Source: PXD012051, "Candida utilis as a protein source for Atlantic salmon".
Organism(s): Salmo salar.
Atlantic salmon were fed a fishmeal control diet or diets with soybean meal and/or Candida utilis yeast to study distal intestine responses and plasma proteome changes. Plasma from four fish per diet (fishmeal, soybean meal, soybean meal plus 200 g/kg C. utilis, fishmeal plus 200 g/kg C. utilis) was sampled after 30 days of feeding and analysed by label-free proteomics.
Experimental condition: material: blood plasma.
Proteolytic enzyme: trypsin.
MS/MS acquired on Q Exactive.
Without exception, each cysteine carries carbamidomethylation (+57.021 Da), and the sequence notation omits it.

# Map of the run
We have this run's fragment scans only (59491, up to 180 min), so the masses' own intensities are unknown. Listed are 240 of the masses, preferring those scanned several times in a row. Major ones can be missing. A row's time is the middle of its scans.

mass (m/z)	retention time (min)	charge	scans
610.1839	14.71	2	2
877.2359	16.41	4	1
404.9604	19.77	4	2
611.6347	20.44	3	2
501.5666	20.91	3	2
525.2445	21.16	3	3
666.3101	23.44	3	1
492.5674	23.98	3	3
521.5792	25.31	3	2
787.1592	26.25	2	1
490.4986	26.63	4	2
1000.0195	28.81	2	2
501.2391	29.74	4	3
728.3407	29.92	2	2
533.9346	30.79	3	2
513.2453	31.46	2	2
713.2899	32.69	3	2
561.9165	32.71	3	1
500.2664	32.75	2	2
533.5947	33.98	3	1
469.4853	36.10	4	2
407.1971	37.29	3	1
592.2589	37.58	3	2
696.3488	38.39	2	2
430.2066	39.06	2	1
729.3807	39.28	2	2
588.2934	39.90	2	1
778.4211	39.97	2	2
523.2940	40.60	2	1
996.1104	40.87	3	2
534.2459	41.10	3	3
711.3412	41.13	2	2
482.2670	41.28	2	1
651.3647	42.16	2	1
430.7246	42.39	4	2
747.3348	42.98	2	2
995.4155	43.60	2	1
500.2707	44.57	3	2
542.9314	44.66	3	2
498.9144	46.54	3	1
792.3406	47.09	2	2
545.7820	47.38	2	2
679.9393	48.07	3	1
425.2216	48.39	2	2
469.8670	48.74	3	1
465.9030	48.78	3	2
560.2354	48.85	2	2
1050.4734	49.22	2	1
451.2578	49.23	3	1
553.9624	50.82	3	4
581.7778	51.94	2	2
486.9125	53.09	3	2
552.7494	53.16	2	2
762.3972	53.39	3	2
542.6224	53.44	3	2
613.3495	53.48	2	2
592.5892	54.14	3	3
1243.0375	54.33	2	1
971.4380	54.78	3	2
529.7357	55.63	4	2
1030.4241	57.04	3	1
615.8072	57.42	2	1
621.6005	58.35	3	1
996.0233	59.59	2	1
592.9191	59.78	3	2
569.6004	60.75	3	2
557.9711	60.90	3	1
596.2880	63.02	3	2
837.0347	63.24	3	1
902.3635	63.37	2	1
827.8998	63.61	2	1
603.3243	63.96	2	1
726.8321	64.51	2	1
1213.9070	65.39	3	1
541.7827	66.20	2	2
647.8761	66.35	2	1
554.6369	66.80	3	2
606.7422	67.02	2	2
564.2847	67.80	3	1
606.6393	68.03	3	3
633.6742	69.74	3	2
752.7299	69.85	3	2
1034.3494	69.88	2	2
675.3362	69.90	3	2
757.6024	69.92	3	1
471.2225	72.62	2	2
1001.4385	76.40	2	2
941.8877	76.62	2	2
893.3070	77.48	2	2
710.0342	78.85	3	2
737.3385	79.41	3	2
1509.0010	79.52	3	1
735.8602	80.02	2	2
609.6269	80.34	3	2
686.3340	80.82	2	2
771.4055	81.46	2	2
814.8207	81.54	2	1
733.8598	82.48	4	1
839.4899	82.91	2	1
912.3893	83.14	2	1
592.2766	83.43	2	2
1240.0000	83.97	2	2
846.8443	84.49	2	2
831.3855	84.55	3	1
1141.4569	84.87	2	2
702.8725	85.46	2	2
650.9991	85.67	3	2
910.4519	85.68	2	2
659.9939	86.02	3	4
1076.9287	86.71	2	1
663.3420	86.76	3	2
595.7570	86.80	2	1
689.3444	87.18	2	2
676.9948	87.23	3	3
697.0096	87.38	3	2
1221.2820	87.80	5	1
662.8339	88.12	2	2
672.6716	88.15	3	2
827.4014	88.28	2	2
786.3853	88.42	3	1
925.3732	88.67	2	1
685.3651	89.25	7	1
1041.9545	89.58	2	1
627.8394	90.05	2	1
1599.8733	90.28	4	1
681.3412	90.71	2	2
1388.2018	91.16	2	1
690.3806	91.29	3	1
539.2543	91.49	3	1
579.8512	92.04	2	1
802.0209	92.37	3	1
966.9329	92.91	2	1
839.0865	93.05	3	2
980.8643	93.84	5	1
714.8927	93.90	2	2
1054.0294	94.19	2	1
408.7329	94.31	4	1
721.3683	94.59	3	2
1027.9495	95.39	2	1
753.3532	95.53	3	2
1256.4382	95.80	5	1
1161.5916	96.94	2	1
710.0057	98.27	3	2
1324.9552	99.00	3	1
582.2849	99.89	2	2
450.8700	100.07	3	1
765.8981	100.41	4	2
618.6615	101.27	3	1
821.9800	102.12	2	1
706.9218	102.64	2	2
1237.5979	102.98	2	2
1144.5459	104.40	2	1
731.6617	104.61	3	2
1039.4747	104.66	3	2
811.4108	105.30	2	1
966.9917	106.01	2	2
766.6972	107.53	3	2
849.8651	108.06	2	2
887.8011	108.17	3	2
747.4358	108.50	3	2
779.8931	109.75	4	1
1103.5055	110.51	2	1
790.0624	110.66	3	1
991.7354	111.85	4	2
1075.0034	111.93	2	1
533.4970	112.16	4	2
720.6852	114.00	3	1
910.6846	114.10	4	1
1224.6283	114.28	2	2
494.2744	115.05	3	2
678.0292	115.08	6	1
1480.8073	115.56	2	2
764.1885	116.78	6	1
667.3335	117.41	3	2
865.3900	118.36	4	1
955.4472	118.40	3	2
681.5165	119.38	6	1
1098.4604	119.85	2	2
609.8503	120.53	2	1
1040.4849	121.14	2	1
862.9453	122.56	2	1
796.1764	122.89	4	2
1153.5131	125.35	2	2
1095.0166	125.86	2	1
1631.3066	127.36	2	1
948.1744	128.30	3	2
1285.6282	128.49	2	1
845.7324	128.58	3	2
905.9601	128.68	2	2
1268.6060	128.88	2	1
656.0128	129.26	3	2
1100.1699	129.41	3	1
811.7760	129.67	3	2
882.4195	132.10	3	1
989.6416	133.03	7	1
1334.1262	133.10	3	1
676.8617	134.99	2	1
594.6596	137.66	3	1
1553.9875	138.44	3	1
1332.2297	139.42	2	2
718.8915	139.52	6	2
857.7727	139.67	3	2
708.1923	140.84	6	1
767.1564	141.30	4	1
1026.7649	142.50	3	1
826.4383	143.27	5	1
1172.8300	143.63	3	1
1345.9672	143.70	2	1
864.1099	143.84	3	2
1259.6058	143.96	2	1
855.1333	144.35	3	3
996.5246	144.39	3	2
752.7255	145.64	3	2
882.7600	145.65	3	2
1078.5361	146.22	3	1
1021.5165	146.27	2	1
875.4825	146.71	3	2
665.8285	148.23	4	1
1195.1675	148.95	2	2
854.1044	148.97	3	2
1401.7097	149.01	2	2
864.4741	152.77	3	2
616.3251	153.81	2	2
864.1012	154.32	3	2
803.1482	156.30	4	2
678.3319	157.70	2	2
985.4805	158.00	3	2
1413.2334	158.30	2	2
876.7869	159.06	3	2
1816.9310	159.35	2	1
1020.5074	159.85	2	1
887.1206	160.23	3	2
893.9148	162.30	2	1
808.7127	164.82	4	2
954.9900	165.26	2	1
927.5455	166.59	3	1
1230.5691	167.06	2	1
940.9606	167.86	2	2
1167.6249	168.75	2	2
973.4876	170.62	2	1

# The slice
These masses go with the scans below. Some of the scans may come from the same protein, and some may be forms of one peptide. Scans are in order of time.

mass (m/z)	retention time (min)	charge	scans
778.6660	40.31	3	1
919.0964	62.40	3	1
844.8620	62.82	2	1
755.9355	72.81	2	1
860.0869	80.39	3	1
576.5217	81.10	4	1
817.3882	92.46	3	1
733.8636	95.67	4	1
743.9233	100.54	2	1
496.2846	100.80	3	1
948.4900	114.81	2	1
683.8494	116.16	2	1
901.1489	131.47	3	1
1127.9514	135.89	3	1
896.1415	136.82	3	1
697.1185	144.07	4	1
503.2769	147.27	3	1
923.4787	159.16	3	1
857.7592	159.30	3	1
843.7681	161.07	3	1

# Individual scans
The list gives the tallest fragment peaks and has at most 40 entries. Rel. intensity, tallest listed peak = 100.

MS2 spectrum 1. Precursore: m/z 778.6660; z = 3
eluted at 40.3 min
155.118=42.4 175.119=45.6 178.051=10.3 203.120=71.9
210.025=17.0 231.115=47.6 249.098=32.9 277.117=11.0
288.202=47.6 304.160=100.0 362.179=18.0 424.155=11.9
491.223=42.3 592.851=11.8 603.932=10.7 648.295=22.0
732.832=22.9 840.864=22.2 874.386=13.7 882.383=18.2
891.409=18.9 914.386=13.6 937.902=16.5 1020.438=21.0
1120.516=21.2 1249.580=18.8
Candidate sequences:
1) VMFEM[+15.9949]SESGAETQDKTQDER - 99%
Source protein: Angiotensinogen (ANGT, B5X4A7)
Annotated peaks: y1 at 175.119 | a2 at 203.120 | b2 at 231.115 | internal FE at 277.117 | y2 at 304.160 | internal FEM[+15.9949] at 424.155 | y5 at 648.295 | y13 2+ at 732.832 | y15 2+ at 840.864 | y7-NH3 at 874.386 | y16-CH4SO 2+ at 882.383 | y7 at 891.409 | y16 2+ at 914.386 | y9 at 1120.516 | y10 at 1249.580

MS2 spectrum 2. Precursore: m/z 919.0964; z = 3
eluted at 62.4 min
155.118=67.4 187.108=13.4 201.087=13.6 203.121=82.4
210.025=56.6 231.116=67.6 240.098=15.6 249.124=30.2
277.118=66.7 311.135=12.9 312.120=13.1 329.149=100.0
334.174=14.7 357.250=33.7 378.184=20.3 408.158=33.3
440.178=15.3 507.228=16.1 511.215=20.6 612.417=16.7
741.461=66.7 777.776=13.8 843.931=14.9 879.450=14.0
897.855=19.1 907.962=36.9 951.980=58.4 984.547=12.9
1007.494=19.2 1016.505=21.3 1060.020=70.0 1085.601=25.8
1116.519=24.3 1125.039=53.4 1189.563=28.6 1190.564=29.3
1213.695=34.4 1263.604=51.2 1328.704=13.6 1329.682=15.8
Candidate sequences:
1) VMFEMSESGAETQDKTQDERVPLK - 90%
Source protein: Angiotensinogen (ANGT, B5X4A7)
Annotated peaks: internal AE at 201.087 | a2 at 203.121 | b2 at 231.116 | internal FE-CO at 249.124 | internal FE at 277.118 | y3 at 357.250 | b3 at 378.184 | internal MFE at 408.158 | b4 at 507.228 | y5 at 612.417 | y6 at 741.461 | y14 2+ at 843.931 | y15 2+ at 879.450 | y16 2+ at 907.962 | y8 at 984.547 | y18-NH3 2+ at 1007.494 | y9 at 1085.601 | y20-NH3 2+ at 1116.519 | y20 2+ at 1125.039 | y21 2+ at 1189.563 | y10 at 1213.695 | y11 at 1328.704

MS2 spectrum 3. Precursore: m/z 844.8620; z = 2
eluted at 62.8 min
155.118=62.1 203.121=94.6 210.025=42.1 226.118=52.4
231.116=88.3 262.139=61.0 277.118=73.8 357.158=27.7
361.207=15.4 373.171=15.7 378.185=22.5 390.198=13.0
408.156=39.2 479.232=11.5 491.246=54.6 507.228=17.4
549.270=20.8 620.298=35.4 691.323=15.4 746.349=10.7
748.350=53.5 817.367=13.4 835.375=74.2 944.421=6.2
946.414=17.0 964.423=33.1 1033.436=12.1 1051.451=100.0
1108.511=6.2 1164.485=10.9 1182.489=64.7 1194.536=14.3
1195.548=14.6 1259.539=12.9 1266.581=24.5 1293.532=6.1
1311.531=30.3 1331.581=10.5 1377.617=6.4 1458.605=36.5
Compared with scan 2, the neutral mass is about 1066.56 Da lighter. Shared peaks include scan 2's b2, b3 and b4. Shifted by that mass: scan 2's y11 to 262.139 (y2 here).
Candidate sequences:
1) VMFEMSESGAETQDK - 99%
Source protein: Angiotensinogen (ANGT, B5X4A7)
Annotated peaks: a2 at 203.121 | b2 at 231.116 | y2 at 262.139 | internal FE at 277.118 | y3-NH3 at 373.171 | b3 at 378.185 | y3 at 390.198 | internal MFE at 408.156 | a4 at 479.232 | y4 at 491.246 | b4 at 507.228 | y5 at 620.298 | y6 at 691.323 | y7 at 748.350 | y8-H2O at 817.367 | y8 at 835.375 | y9-H2O at 946.414 | y9 at 964.423 | y10-H2O at 1033.436 | y10 at 1051.451 | y11-H2O at 1164.485 | y11 at 1182.489 | y12-H2O at 1293.532 | y12 at 1311.531 | y13 at 1458.605

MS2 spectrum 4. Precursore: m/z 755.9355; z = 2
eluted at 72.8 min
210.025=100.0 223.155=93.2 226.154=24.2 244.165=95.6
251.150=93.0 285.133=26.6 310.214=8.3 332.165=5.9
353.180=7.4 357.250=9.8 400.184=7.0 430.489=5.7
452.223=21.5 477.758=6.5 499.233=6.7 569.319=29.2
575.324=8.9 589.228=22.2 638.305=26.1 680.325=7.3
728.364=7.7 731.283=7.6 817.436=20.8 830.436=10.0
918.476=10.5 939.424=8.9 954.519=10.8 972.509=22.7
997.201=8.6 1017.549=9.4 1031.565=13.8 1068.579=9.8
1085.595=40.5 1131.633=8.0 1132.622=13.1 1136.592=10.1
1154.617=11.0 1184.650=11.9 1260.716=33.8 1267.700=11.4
Candidate sequences:
1) HLKEGFLELSLPK - 90%
Source protein: Angiotensinogen (ANGT, B5X4A7)
Annotated peaks: a2 at 223.155 | y2-H2O at 226.154 | y2 at 244.165 | b2 at 251.150 | y3 at 357.250 | b8 2+ at 477.758 | y10 at 1132.622 | b10 at 1154.617 | y11 at 1260.716 | b11 at 1267.700

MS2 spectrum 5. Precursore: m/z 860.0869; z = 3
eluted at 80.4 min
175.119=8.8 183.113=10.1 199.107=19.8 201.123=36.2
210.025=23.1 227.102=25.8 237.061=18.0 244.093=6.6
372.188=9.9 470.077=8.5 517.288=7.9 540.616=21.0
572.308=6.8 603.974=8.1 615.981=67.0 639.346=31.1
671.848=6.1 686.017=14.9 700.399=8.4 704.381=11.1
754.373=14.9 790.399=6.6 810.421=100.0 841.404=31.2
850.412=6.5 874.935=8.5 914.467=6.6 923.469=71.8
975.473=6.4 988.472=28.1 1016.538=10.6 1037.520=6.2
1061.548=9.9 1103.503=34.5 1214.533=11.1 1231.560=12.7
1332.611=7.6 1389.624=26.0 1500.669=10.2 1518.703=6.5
Candidate sequences:
1) KGADLSKDFVQGTQDFSDTSYIR - 99%
Source protein: Angiotensinogen (ANGT, B5X4A7)
Annotated peaks: y1 at 175.119 | internal GAD at 244.093 | b4 at 372.188 | b6 at 572.308 | y5 at 639.346 | b7 at 700.399 | y6 at 754.373 | y7 at 841.404 | y8 at 988.472 | y9 at 1103.503 | y10-NH3 at 1214.533 | y10 at 1231.560 | y11 at 1332.611 | y12 at 1389.624 | y13-NH3 at 1500.669

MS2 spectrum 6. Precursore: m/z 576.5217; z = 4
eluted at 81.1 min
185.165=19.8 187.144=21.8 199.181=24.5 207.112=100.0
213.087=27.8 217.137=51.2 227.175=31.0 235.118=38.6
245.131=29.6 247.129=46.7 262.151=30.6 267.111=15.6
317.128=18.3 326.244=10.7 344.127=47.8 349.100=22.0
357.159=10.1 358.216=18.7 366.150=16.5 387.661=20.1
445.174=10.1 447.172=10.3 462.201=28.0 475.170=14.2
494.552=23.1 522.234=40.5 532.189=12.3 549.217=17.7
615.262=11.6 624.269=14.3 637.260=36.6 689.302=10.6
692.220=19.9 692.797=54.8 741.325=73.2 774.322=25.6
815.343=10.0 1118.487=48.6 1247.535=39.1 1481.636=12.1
Candidate sequences:
1) AYMLLVMPHEGSSLHDMESR - 90%
Source protein: Angiotensinogen (ANGT, B5X4A7)
Annotated peaks: internal LL-CO at 199.181 | a2 at 207.112 | internal ML-CO at 217.137 | internal LL at 227.175 | internal PH at 235.118 | internal ML at 245.131 | y2 at 262.151 | internal LLV at 326.244 | internal MLL at 358.216 | b3 at 366.150 | y6 2+ at 387.661 | y12 3+ at 462.201 | y13 3+ at 494.552 | y4 at 522.234 | y11-H2O 2+ at 615.262 | y11 2+ at 624.269 | y5 at 637.260 | y12 2+ at 692.797 | y13 2+ at 741.325 | y6 at 774.322 | y10 at 1118.487 | y11 at 1247.535 | y13 at 1481.636

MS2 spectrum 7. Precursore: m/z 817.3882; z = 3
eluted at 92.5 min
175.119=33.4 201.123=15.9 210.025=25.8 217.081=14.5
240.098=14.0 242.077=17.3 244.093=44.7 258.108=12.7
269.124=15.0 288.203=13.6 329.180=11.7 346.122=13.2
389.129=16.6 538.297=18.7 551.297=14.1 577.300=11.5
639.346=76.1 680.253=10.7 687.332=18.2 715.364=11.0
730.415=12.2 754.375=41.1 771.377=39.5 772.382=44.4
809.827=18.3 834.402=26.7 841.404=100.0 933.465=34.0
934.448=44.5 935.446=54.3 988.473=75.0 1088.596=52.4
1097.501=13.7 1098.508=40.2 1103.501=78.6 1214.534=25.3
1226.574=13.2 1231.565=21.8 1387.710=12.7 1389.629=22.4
Against scan 5, this peptide measures about 128.10 Da lighter. The peaks in common include scan 5's y1, y5, y6, y7, y8, y9, y10 and y12. Shifted by that mass: scan 5's b4 to 244.093 (b3 here).
Candidate sequences:
1) GADLSKDFVQGTQDFSDTSYIR - 99%
Source protein: Angiotensinogen (ANGT, B5X4A7)
Annotated peaks: y1 at 175.119 | internal LS at 201.123 | internal DT at 217.081 | b3 at 244.093 | y2 at 288.203 | y4 at 538.297 | y5 at 639.346 | b7 at 687.332 | y6 at 754.375 | b8 at 834.402 | y7 at 841.404 | b9 at 933.465 | y8 at 988.473 | y9 at 1103.501 | y10-NH3 at 1214.534 | y10 at 1231.565 | y12 at 1389.629

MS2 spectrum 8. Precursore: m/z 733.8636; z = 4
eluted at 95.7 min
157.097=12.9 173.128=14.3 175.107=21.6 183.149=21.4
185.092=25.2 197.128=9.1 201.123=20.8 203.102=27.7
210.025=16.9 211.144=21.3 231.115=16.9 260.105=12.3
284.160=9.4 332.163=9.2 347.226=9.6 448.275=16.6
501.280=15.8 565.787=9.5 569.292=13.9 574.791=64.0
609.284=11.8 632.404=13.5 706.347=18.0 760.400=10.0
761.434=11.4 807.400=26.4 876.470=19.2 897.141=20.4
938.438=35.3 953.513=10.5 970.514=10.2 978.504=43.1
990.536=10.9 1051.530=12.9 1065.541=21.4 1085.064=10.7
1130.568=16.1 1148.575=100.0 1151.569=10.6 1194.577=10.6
Candidate sequences:
1) TTMQEFKVDATTTVMVPLMTHTGTYK with an M+1 precursor - 90%
Source protein: Angiotensinogen (ANGT, B5X4A7)
Annotated peaks: internal TV-CO at 173.128 | a2 at 175.107 | internal PL-CO at 183.149 | b2-H2O at 185.092 | internal VP at 197.128 | internal TV at 201.123 | b2 at 203.102 | internal PL at 211.144 | internal VM at 231.115 | internal MQ at 260.105 | internal TVM at 332.163 | y10-H2O 2+ at 565.787 | y5 at 569.292 | y10 2+ at 574.791 | y6 at 706.347 | y7 at 807.400 | y8 at 938.438 | y9 at 1051.530 | y10-H2O at 1130.568 | y10 at 1148.575

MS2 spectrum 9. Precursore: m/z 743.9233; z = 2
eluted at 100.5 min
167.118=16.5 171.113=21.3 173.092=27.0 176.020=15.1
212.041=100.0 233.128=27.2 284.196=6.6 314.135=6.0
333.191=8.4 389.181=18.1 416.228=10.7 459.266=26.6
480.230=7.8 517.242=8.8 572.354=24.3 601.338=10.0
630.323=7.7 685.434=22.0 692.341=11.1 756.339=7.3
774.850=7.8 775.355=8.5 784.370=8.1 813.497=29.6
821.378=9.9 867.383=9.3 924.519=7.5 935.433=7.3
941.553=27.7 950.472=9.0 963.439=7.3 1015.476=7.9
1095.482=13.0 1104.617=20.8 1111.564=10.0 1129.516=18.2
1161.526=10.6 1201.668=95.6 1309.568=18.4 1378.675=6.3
Candidate sequences:
1) TAIPYQQLLGLNR - 99%
Source protein: Angiotensinogen (ANGT, B5X4A7)
Annotated peaks: internal LG at 171.113 | b2 at 173.092 | internal LLG at 284.196 | internal PYQ at 389.181 | y4 at 459.266 | internal PYQQ at 517.242 | y5 at 572.354 | y10 2+ at 601.338 | internal PYQQL at 630.323 | y6 at 685.434 | y7 at 813.497 | y8-NH3 at 924.519 | y8 at 941.553 | y9 at 1104.617 | y10 at 1201.668

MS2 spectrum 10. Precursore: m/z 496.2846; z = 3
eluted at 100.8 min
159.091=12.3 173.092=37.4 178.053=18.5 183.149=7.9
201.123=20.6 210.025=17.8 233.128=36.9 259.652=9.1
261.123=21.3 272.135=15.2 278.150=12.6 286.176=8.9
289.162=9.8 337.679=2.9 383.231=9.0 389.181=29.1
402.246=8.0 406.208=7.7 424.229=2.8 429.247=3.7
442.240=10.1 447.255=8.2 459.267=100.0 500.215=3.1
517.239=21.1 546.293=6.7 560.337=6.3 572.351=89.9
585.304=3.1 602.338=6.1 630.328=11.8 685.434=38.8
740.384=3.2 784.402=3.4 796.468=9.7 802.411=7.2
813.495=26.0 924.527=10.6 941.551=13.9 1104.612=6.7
Same neutral mass as scan 9, in a different charge state and at about the same time. The peaks in common include scan 9's b2, y4, y5, y6, y7, y8 and y9.
Candidate sequences:
1) TAIPYQQLLGLNR - 99%
Source protein: Angiotensinogen (ANGT, B5X4A7)
Annotated peaks: b2 at 173.092 | internal PY-CO at 233.128 | internal PY at 261.123 | y2-NH3 at 272.135 | b3 at 286.176 | y2 at 289.162 | b4 at 383.231 | internal PYQ at 389.181 | y3 at 402.246 | y4-NH3 at 442.240 | y4 at 459.267 | internal PYQQ at 517.239 | b5 at 546.293 | y5 at 572.351 | internal PYQQL at 630.328 | y6 at 685.434 | b7-H2O at 784.402 | y7-NH3 at 796.468 | b7 at 802.411 | y7 at 813.495 | y8-NH3 at 924.527 | y8 at 941.551 | y9 at 1104.612

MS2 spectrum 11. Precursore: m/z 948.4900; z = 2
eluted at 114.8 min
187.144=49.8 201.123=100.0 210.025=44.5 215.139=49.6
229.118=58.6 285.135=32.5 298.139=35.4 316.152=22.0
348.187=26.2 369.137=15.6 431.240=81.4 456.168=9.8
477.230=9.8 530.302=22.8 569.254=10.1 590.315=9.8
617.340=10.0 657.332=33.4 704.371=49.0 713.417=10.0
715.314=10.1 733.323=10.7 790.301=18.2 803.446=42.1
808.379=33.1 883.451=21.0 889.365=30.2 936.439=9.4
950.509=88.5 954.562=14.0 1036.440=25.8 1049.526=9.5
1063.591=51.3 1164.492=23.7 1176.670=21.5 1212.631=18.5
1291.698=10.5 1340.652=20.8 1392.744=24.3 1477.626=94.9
Candidate sequences:
1) DLSSTTDLLFVSSVHFK - 99%
Source protein: Angiotensinogen (ANGT, B5X4A7)
Annotated peaks: a2 at 201.123 | b2 at 229.118 | internal HF at 285.135 | b3-H2O at 298.139 | b3 at 316.152 | y3 at 431.240 | y4 at 530.302 | y5 at 617.340 | y6 at 704.371 | y7 at 803.446 | y8 at 950.509 | y9 at 1063.591 | y10 at 1176.670 | y11 at 1291.698 | y12 at 1392.744

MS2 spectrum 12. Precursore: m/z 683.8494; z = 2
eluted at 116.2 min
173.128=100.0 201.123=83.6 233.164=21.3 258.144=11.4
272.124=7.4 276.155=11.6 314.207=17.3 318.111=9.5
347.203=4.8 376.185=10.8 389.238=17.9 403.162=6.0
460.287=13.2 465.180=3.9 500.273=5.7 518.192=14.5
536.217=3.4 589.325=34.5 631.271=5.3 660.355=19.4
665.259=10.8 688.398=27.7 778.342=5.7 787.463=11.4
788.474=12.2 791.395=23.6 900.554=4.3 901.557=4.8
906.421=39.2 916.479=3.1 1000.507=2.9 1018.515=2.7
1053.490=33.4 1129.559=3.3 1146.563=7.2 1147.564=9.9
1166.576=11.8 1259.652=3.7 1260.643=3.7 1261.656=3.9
Candidate sequences:
1) SLLFDMAAEIEK - 99%
Source protein: Angiotensinogen (ANGT, B5X4A7)
Annotated peaks: a2 at 173.128 | b2 at 201.123 | y2-H2O at 258.144 | internal AAE at 272.124 | y2 at 276.155 | b3 at 314.207 | internal DMA at 318.111 | internal LFD at 376.185 | y3 at 389.238 | internal MAAE at 403.162 | internal FDMA at 465.180 | y4-H2O at 500.273 | y6 at 660.355 | y7 at 791.395 | y8 at 906.421 | y9 at 1053.490 | y10 at 1166.576 | y11-H2O at 1261.656

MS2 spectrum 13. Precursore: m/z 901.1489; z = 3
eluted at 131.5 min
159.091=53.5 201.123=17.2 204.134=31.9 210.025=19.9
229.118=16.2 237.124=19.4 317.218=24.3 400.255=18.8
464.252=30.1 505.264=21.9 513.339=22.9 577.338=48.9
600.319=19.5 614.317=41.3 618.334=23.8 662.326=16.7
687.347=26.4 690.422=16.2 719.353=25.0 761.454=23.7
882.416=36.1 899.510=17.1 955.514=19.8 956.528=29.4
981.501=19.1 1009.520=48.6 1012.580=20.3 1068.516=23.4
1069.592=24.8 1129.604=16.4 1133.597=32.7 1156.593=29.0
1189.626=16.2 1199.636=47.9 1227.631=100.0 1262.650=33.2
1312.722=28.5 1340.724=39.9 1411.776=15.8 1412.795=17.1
Candidate sequences:
1) FTVNRPFFFAIVEGNSNAILM[+15.9949]LGK - 90%
Source protein: Angiotensinogen (ANGT, B5X4A7)
Annotated peaks: internal TV at 201.123 | y2 at 204.134 | internal VE at 229.118 | y3 at 317.218 | y4-CH4SO at 400.255 | y4 at 464.252 | b8 2+ at 505.264 | y5-CH4SO at 513.339 | y5 at 577.338 | b5-H2O at 600.319 | b10 2+ at 614.317 | b5 at 618.334 | y6 at 690.422 | y7 at 761.454 | b8 at 1009.520 | y10-CH4SO at 1012.580 | y11-CH4SO at 1069.592 | y11 at 1133.597 | b9 at 1156.593 | a10 at 1199.636 | b10 at 1227.631 | y12 at 1262.650 | a11 at 1312.722 | b11 at 1340.724

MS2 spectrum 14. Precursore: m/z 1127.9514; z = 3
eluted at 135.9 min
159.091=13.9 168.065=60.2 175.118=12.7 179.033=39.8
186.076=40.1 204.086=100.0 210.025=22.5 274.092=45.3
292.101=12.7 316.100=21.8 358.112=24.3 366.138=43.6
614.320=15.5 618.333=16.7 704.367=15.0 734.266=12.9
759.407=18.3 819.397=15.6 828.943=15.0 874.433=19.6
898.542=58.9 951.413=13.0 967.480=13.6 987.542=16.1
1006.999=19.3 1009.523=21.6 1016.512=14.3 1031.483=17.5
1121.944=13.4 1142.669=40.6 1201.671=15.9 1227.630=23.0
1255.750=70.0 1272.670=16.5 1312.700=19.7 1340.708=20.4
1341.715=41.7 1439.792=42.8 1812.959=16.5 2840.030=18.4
Candidate sequences:
1) FTVNRPFFFAIVEGNSNAILMLGKIRNPTL with an M+2 precursor - 55%
2) FTVNRPFFFAIVEGN[+0.9840]SNAILMLGKIRNPTL with an M+1 precursor - 20%
3) FTVNRPFFFAIVEGNSN[+0.9840]AILMLGKIRNPTL with an M+1 precursor - 15%
Source protein: Angiotensinogen (ANGT, B5X4A7)
Annotated peaks (best match): b10 2+ at 614.320 | b5 at 618.333 | y8 at 898.542 | b8 at 1009.523 | y10 at 1142.669 | b10 at 1227.630 | y11 at 1255.750 | b11 at 1340.708 | b11 isotope at 1341.715 | b12 at 1439.792

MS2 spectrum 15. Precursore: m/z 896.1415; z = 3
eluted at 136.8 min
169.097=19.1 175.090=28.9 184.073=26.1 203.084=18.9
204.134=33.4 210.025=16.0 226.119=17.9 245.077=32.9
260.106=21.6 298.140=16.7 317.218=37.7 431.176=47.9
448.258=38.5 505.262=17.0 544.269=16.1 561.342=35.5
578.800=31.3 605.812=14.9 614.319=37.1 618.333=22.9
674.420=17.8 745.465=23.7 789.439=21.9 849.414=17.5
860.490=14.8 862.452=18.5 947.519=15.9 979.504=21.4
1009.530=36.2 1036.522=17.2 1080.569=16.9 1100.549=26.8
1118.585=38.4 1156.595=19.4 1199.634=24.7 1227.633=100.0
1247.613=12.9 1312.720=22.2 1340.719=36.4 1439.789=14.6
Relative to scan 13, this peptide measures about 15.02 Da lighter. Shared peaks include scan 13's b8, b8 2+, b9, b10, b10 2+, b11, y2 and y3. Shifted by that mass: scan 13's y11 to 1118.585, y12 to 1247.613.
Candidate sequences:
1) FTVNRPFFFAIVEGNSN[+0.9840]AILMLGK - 98%
Source protein: Angiotensinogen (ANGT, B5X4A7)
Annotated peaks: y2 at 204.134 | y3 at 317.218 | y4 at 448.258 | b8 2+ at 505.262 | y5 at 561.342 | b9 2+ at 578.800 | b10-NH3 2+ at 605.812 | b10 2+ at 614.319 | b5 at 618.333 | y6 at 674.420 | y7 at 745.465 | y8 at 860.490 | b7 at 862.452 | y9 at 947.519 | b8 at 1009.530 | y11 at 1118.585 | b9 at 1156.595 | a10 at 1199.634 | b10 at 1227.633 | y12 at 1247.613 | a11 at 1312.720 | b11 at 1340.719 | b12 at 1439.789

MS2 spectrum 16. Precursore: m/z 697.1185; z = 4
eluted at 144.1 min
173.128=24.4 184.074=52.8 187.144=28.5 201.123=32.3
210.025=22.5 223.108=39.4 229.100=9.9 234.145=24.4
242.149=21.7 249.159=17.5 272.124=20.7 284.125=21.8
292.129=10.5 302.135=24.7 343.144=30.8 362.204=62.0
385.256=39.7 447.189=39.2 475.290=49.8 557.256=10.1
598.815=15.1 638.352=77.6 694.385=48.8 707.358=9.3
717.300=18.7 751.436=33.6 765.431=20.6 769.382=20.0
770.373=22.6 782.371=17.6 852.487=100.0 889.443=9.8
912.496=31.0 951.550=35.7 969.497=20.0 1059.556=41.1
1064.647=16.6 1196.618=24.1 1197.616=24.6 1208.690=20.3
Candidate sequences:
1) QKDSNTLLSPMNTFGSLVTLYLGASK - 90%
Source protein: Angiotensinogen (ANGT, B5X4A7)
Annotated peaks: internal LS-CO at 173.128 | internal LS at 201.123 | internal PM at 229.100 | y2 at 234.145 | internal LGA at 242.149 | internal FGS at 292.129 | internal PMN at 343.144 | y4 at 362.204 | y5 at 475.290 | y6 at 638.352 | y7 at 751.436 | b7-H2O at 769.382 | b7-NH3 at 770.373 | y8 at 852.487 | y9 at 951.550 | b9-H2O at 969.497 | y10 at 1064.647 | y12 at 1208.690

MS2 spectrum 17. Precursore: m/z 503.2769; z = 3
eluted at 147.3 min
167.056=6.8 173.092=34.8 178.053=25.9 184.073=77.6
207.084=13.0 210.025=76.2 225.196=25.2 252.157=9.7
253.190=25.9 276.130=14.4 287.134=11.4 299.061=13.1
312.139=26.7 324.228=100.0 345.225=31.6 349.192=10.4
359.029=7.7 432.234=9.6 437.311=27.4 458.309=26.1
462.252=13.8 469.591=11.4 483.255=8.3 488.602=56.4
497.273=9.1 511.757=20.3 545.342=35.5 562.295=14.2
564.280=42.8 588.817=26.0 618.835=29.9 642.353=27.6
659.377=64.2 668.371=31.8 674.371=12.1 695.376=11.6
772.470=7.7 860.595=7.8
Candidate sequences:
1) TAVLAELLNSLGLR with a calcium ion in place of two protons (+37.947 Da); the site is not settled - 90%
Source protein: Angiotensinogen (ANGT, B5X4A7)
Annotated peaks: b2 at 173.092 | y3 at 345.225 | y4 at 458.309 | p-H2O 3+ at 497.273 | y5 at 545.342 | y10 2+ at 562.295 | y11 2+ at 618.835 | y6-NH3 at 642.353 | y12 2+ at 668.371 | y13-NH3 2+ at 695.376 | y7 at 772.470

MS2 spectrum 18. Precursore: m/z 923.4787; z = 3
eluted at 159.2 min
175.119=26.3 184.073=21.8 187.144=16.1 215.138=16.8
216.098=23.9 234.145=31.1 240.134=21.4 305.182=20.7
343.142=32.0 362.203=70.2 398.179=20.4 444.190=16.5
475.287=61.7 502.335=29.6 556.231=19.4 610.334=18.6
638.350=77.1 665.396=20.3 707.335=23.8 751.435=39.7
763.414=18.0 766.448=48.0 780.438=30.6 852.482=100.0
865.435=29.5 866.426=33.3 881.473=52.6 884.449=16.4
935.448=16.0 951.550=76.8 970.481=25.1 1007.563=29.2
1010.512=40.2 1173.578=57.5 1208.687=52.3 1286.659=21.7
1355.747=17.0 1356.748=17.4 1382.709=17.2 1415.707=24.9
Compared with scan 16, the neutral mass is about 17.03 Da lighter. The peaks in common include scan 16's y2, y4, y5, y6, y7, y8, y9 and y12.
Candidate sequences:
1) [-17.0265]-QKDSNTLLSPMNTFGSLVTLYLGASK - 99%
Source protein: Angiotensinogen (ANGT, B5X4A7)
Annotated peaks: internal TL-CO at 187.144 | internal TL at 215.138 | internal NT at 216.098 | y2 at 234.145 | b2 at 240.134 | y3 at 305.182 | internal PMN at 343.142 | y4 at 362.203 | internal PMNT at 444.190 | y5 at 475.287 | b5 at 556.231 | y6 at 638.350 | b13 2+ at 707.335 | y7 at 751.435 | y8 at 852.482 | b8-H2O at 865.435 | b8-NH3 at 866.426 | y9 at 951.550 | b9 at 970.481 | y12 at 1208.687 | y13 at 1355.747 | y13 isotope at 1356.748

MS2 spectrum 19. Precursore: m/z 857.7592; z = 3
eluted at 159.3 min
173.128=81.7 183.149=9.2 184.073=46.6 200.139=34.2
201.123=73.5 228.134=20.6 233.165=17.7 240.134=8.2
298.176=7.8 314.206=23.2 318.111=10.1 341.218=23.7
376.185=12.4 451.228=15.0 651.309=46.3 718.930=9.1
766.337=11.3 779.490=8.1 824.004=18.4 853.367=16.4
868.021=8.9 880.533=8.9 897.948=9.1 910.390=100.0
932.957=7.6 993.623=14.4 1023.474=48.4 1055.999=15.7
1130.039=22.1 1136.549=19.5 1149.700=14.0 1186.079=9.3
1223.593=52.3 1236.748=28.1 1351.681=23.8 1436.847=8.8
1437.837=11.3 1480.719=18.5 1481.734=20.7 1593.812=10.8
Compared with scan 12, the neutral mass is about 1204.57 Da heavier. Shared peaks include that scan's b2 and b3. Shifted by that mass: scan 12's y2 to 1480.719 (y13 here), y3 to 1593.812 (y14 here).
Candidate sequences:
1) SLLFDMAAEIEKSLLGSDAEFER - 99%
Source protein: Angiotensinogen (ANGT, B5X4A7)
Annotated peaks: a2 at 173.128 | b2 at 201.123 | b3 at 314.206 | internal DMA at 318.111 | internal LFD at 376.185 | y3 at 451.228 | y5 at 651.309 | y6 at 766.337 | y7 at 853.367 | y8 at 910.390 | y17 2+ at 932.957 | y9 at 1023.474 | y19 2+ at 1055.999 | y10 at 1136.549 | y21 2+ at 1186.079 | y11 at 1223.593 | y12 at 1351.681 | y13 at 1480.719 | y13 isotope at 1481.734 | y14 at 1593.812

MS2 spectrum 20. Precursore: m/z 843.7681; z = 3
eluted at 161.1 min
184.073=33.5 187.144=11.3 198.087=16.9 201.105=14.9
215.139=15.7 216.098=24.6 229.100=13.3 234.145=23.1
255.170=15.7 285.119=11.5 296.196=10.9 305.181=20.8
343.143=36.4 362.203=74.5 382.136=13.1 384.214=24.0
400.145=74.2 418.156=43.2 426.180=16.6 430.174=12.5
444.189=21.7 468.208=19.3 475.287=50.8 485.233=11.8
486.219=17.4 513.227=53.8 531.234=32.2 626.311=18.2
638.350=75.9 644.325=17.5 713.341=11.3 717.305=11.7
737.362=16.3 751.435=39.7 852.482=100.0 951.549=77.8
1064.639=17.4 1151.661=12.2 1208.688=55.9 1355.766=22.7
Relative to scan 16, this peptide measures about 256.16 Da lighter. Recurring here: scan 16's y4, y5, y6, y7, y8, y9, y10 and y12.
Candidate sequences:
1) DSNTLLSPMNTFGSLVTLYLGASK - 99%
Source protein: Angiotensinogen (ANGT, B5X4A7)
Annotated peaks: internal TL-CO at 187.144 | internal NT-H2O at 198.087 | internal PM-CO at 201.105 | internal TL at 215.139 | internal NT at 216.098 | internal PM at 229.100 | y2 at 234.145 | y3 at 305.181 | internal PMN at 343.143 | y4 at 362.203 | b4-H2O at 400.145 | b4 at 418.156 | internal SPMN at 430.174 | internal PMNT at 444.189 | y5 at 475.287 | b5-H2O at 513.227 | b6-H2O at 626.311 | y6 at 638.350 | b6 at 644.325 | b7-H2O at 713.341 | y7 at 751.435 | y8 at 852.482 | y9 at 951.549 | y10 at 1064.639 | y11 at 1151.661 | y12 at 1208.688 | y13 at 1355.766

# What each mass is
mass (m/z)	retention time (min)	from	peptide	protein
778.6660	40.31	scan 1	VMFEM[+15.9949]SESGAETQDKTQDER	ANGT
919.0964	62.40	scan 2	VMFEMSESGAETQDKTQDERVPLK	ANGT
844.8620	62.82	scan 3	VMFEMSESGAETQDK	ANGT
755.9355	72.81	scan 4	HLKEGFLELSLPK	ANGT
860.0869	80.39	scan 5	KGADLSKDFVQGTQDFSDTSYIR	ANGT
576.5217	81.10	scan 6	AYMLLVMPHEGSSLHDMESR	ANGT
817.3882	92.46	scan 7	GADLSKDFVQGTQDFSDTSYIR	ANGT
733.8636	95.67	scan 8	TTMQEFKVDATTTVMVPLMTHTGTYK with an M+1 precursor	ANGT
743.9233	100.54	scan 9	TAIPYQQLLGLNR	ANGT
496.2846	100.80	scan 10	TAIPYQQLLGLNR	ANGT
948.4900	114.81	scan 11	DLSSTTDLLFVSSVHFK	ANGT
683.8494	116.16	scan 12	SLLFDMAAEIEK	ANGT
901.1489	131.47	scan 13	FTVNRPFFFAIVEGNSNAILM[+15.9949]LGK	ANGT
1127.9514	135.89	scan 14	FTVNRPFFFAIVEGNSNAILMLGKIRNPTL with an M+2 precursor (uncertain)	ANGT
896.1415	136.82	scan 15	FTVNRPFFFAIVEGNSN[+0.9840]AILMLGK	ANGT
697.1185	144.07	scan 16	QKDSNTLLSPMNTFGSLVTLYLGASK	ANGT
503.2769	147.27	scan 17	TAVLAELLNSLGLR, carrying a calcium ion in place of two protons (+37.947 Da) at an undetermined site	ANGT
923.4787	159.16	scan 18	[-17.0265]-QKDSNTLLSPMNTFGSLVTLYLGASK	ANGT
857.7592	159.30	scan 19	SLLFDMAAEIEKSLLGSDAEFER	ANGT
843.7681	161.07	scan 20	DSNTLLSPMNTFGSLVTLYLGASK	ANGT

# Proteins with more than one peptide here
- Scans 1, 2, 3, 4, 5, 6, 7, 8, 9, 10, 11, 12, 13, 14, 15, 16, 17, 18, 19 and 20: 17 peptides of Angiotensinogen (ANGT, B5X4A7). These scans cover residues 82-95, 104-129, 131-143, 187-209, 241-257, 269-294, 314-333, 345-357, 368-390 and 406-459 of its 459 residues.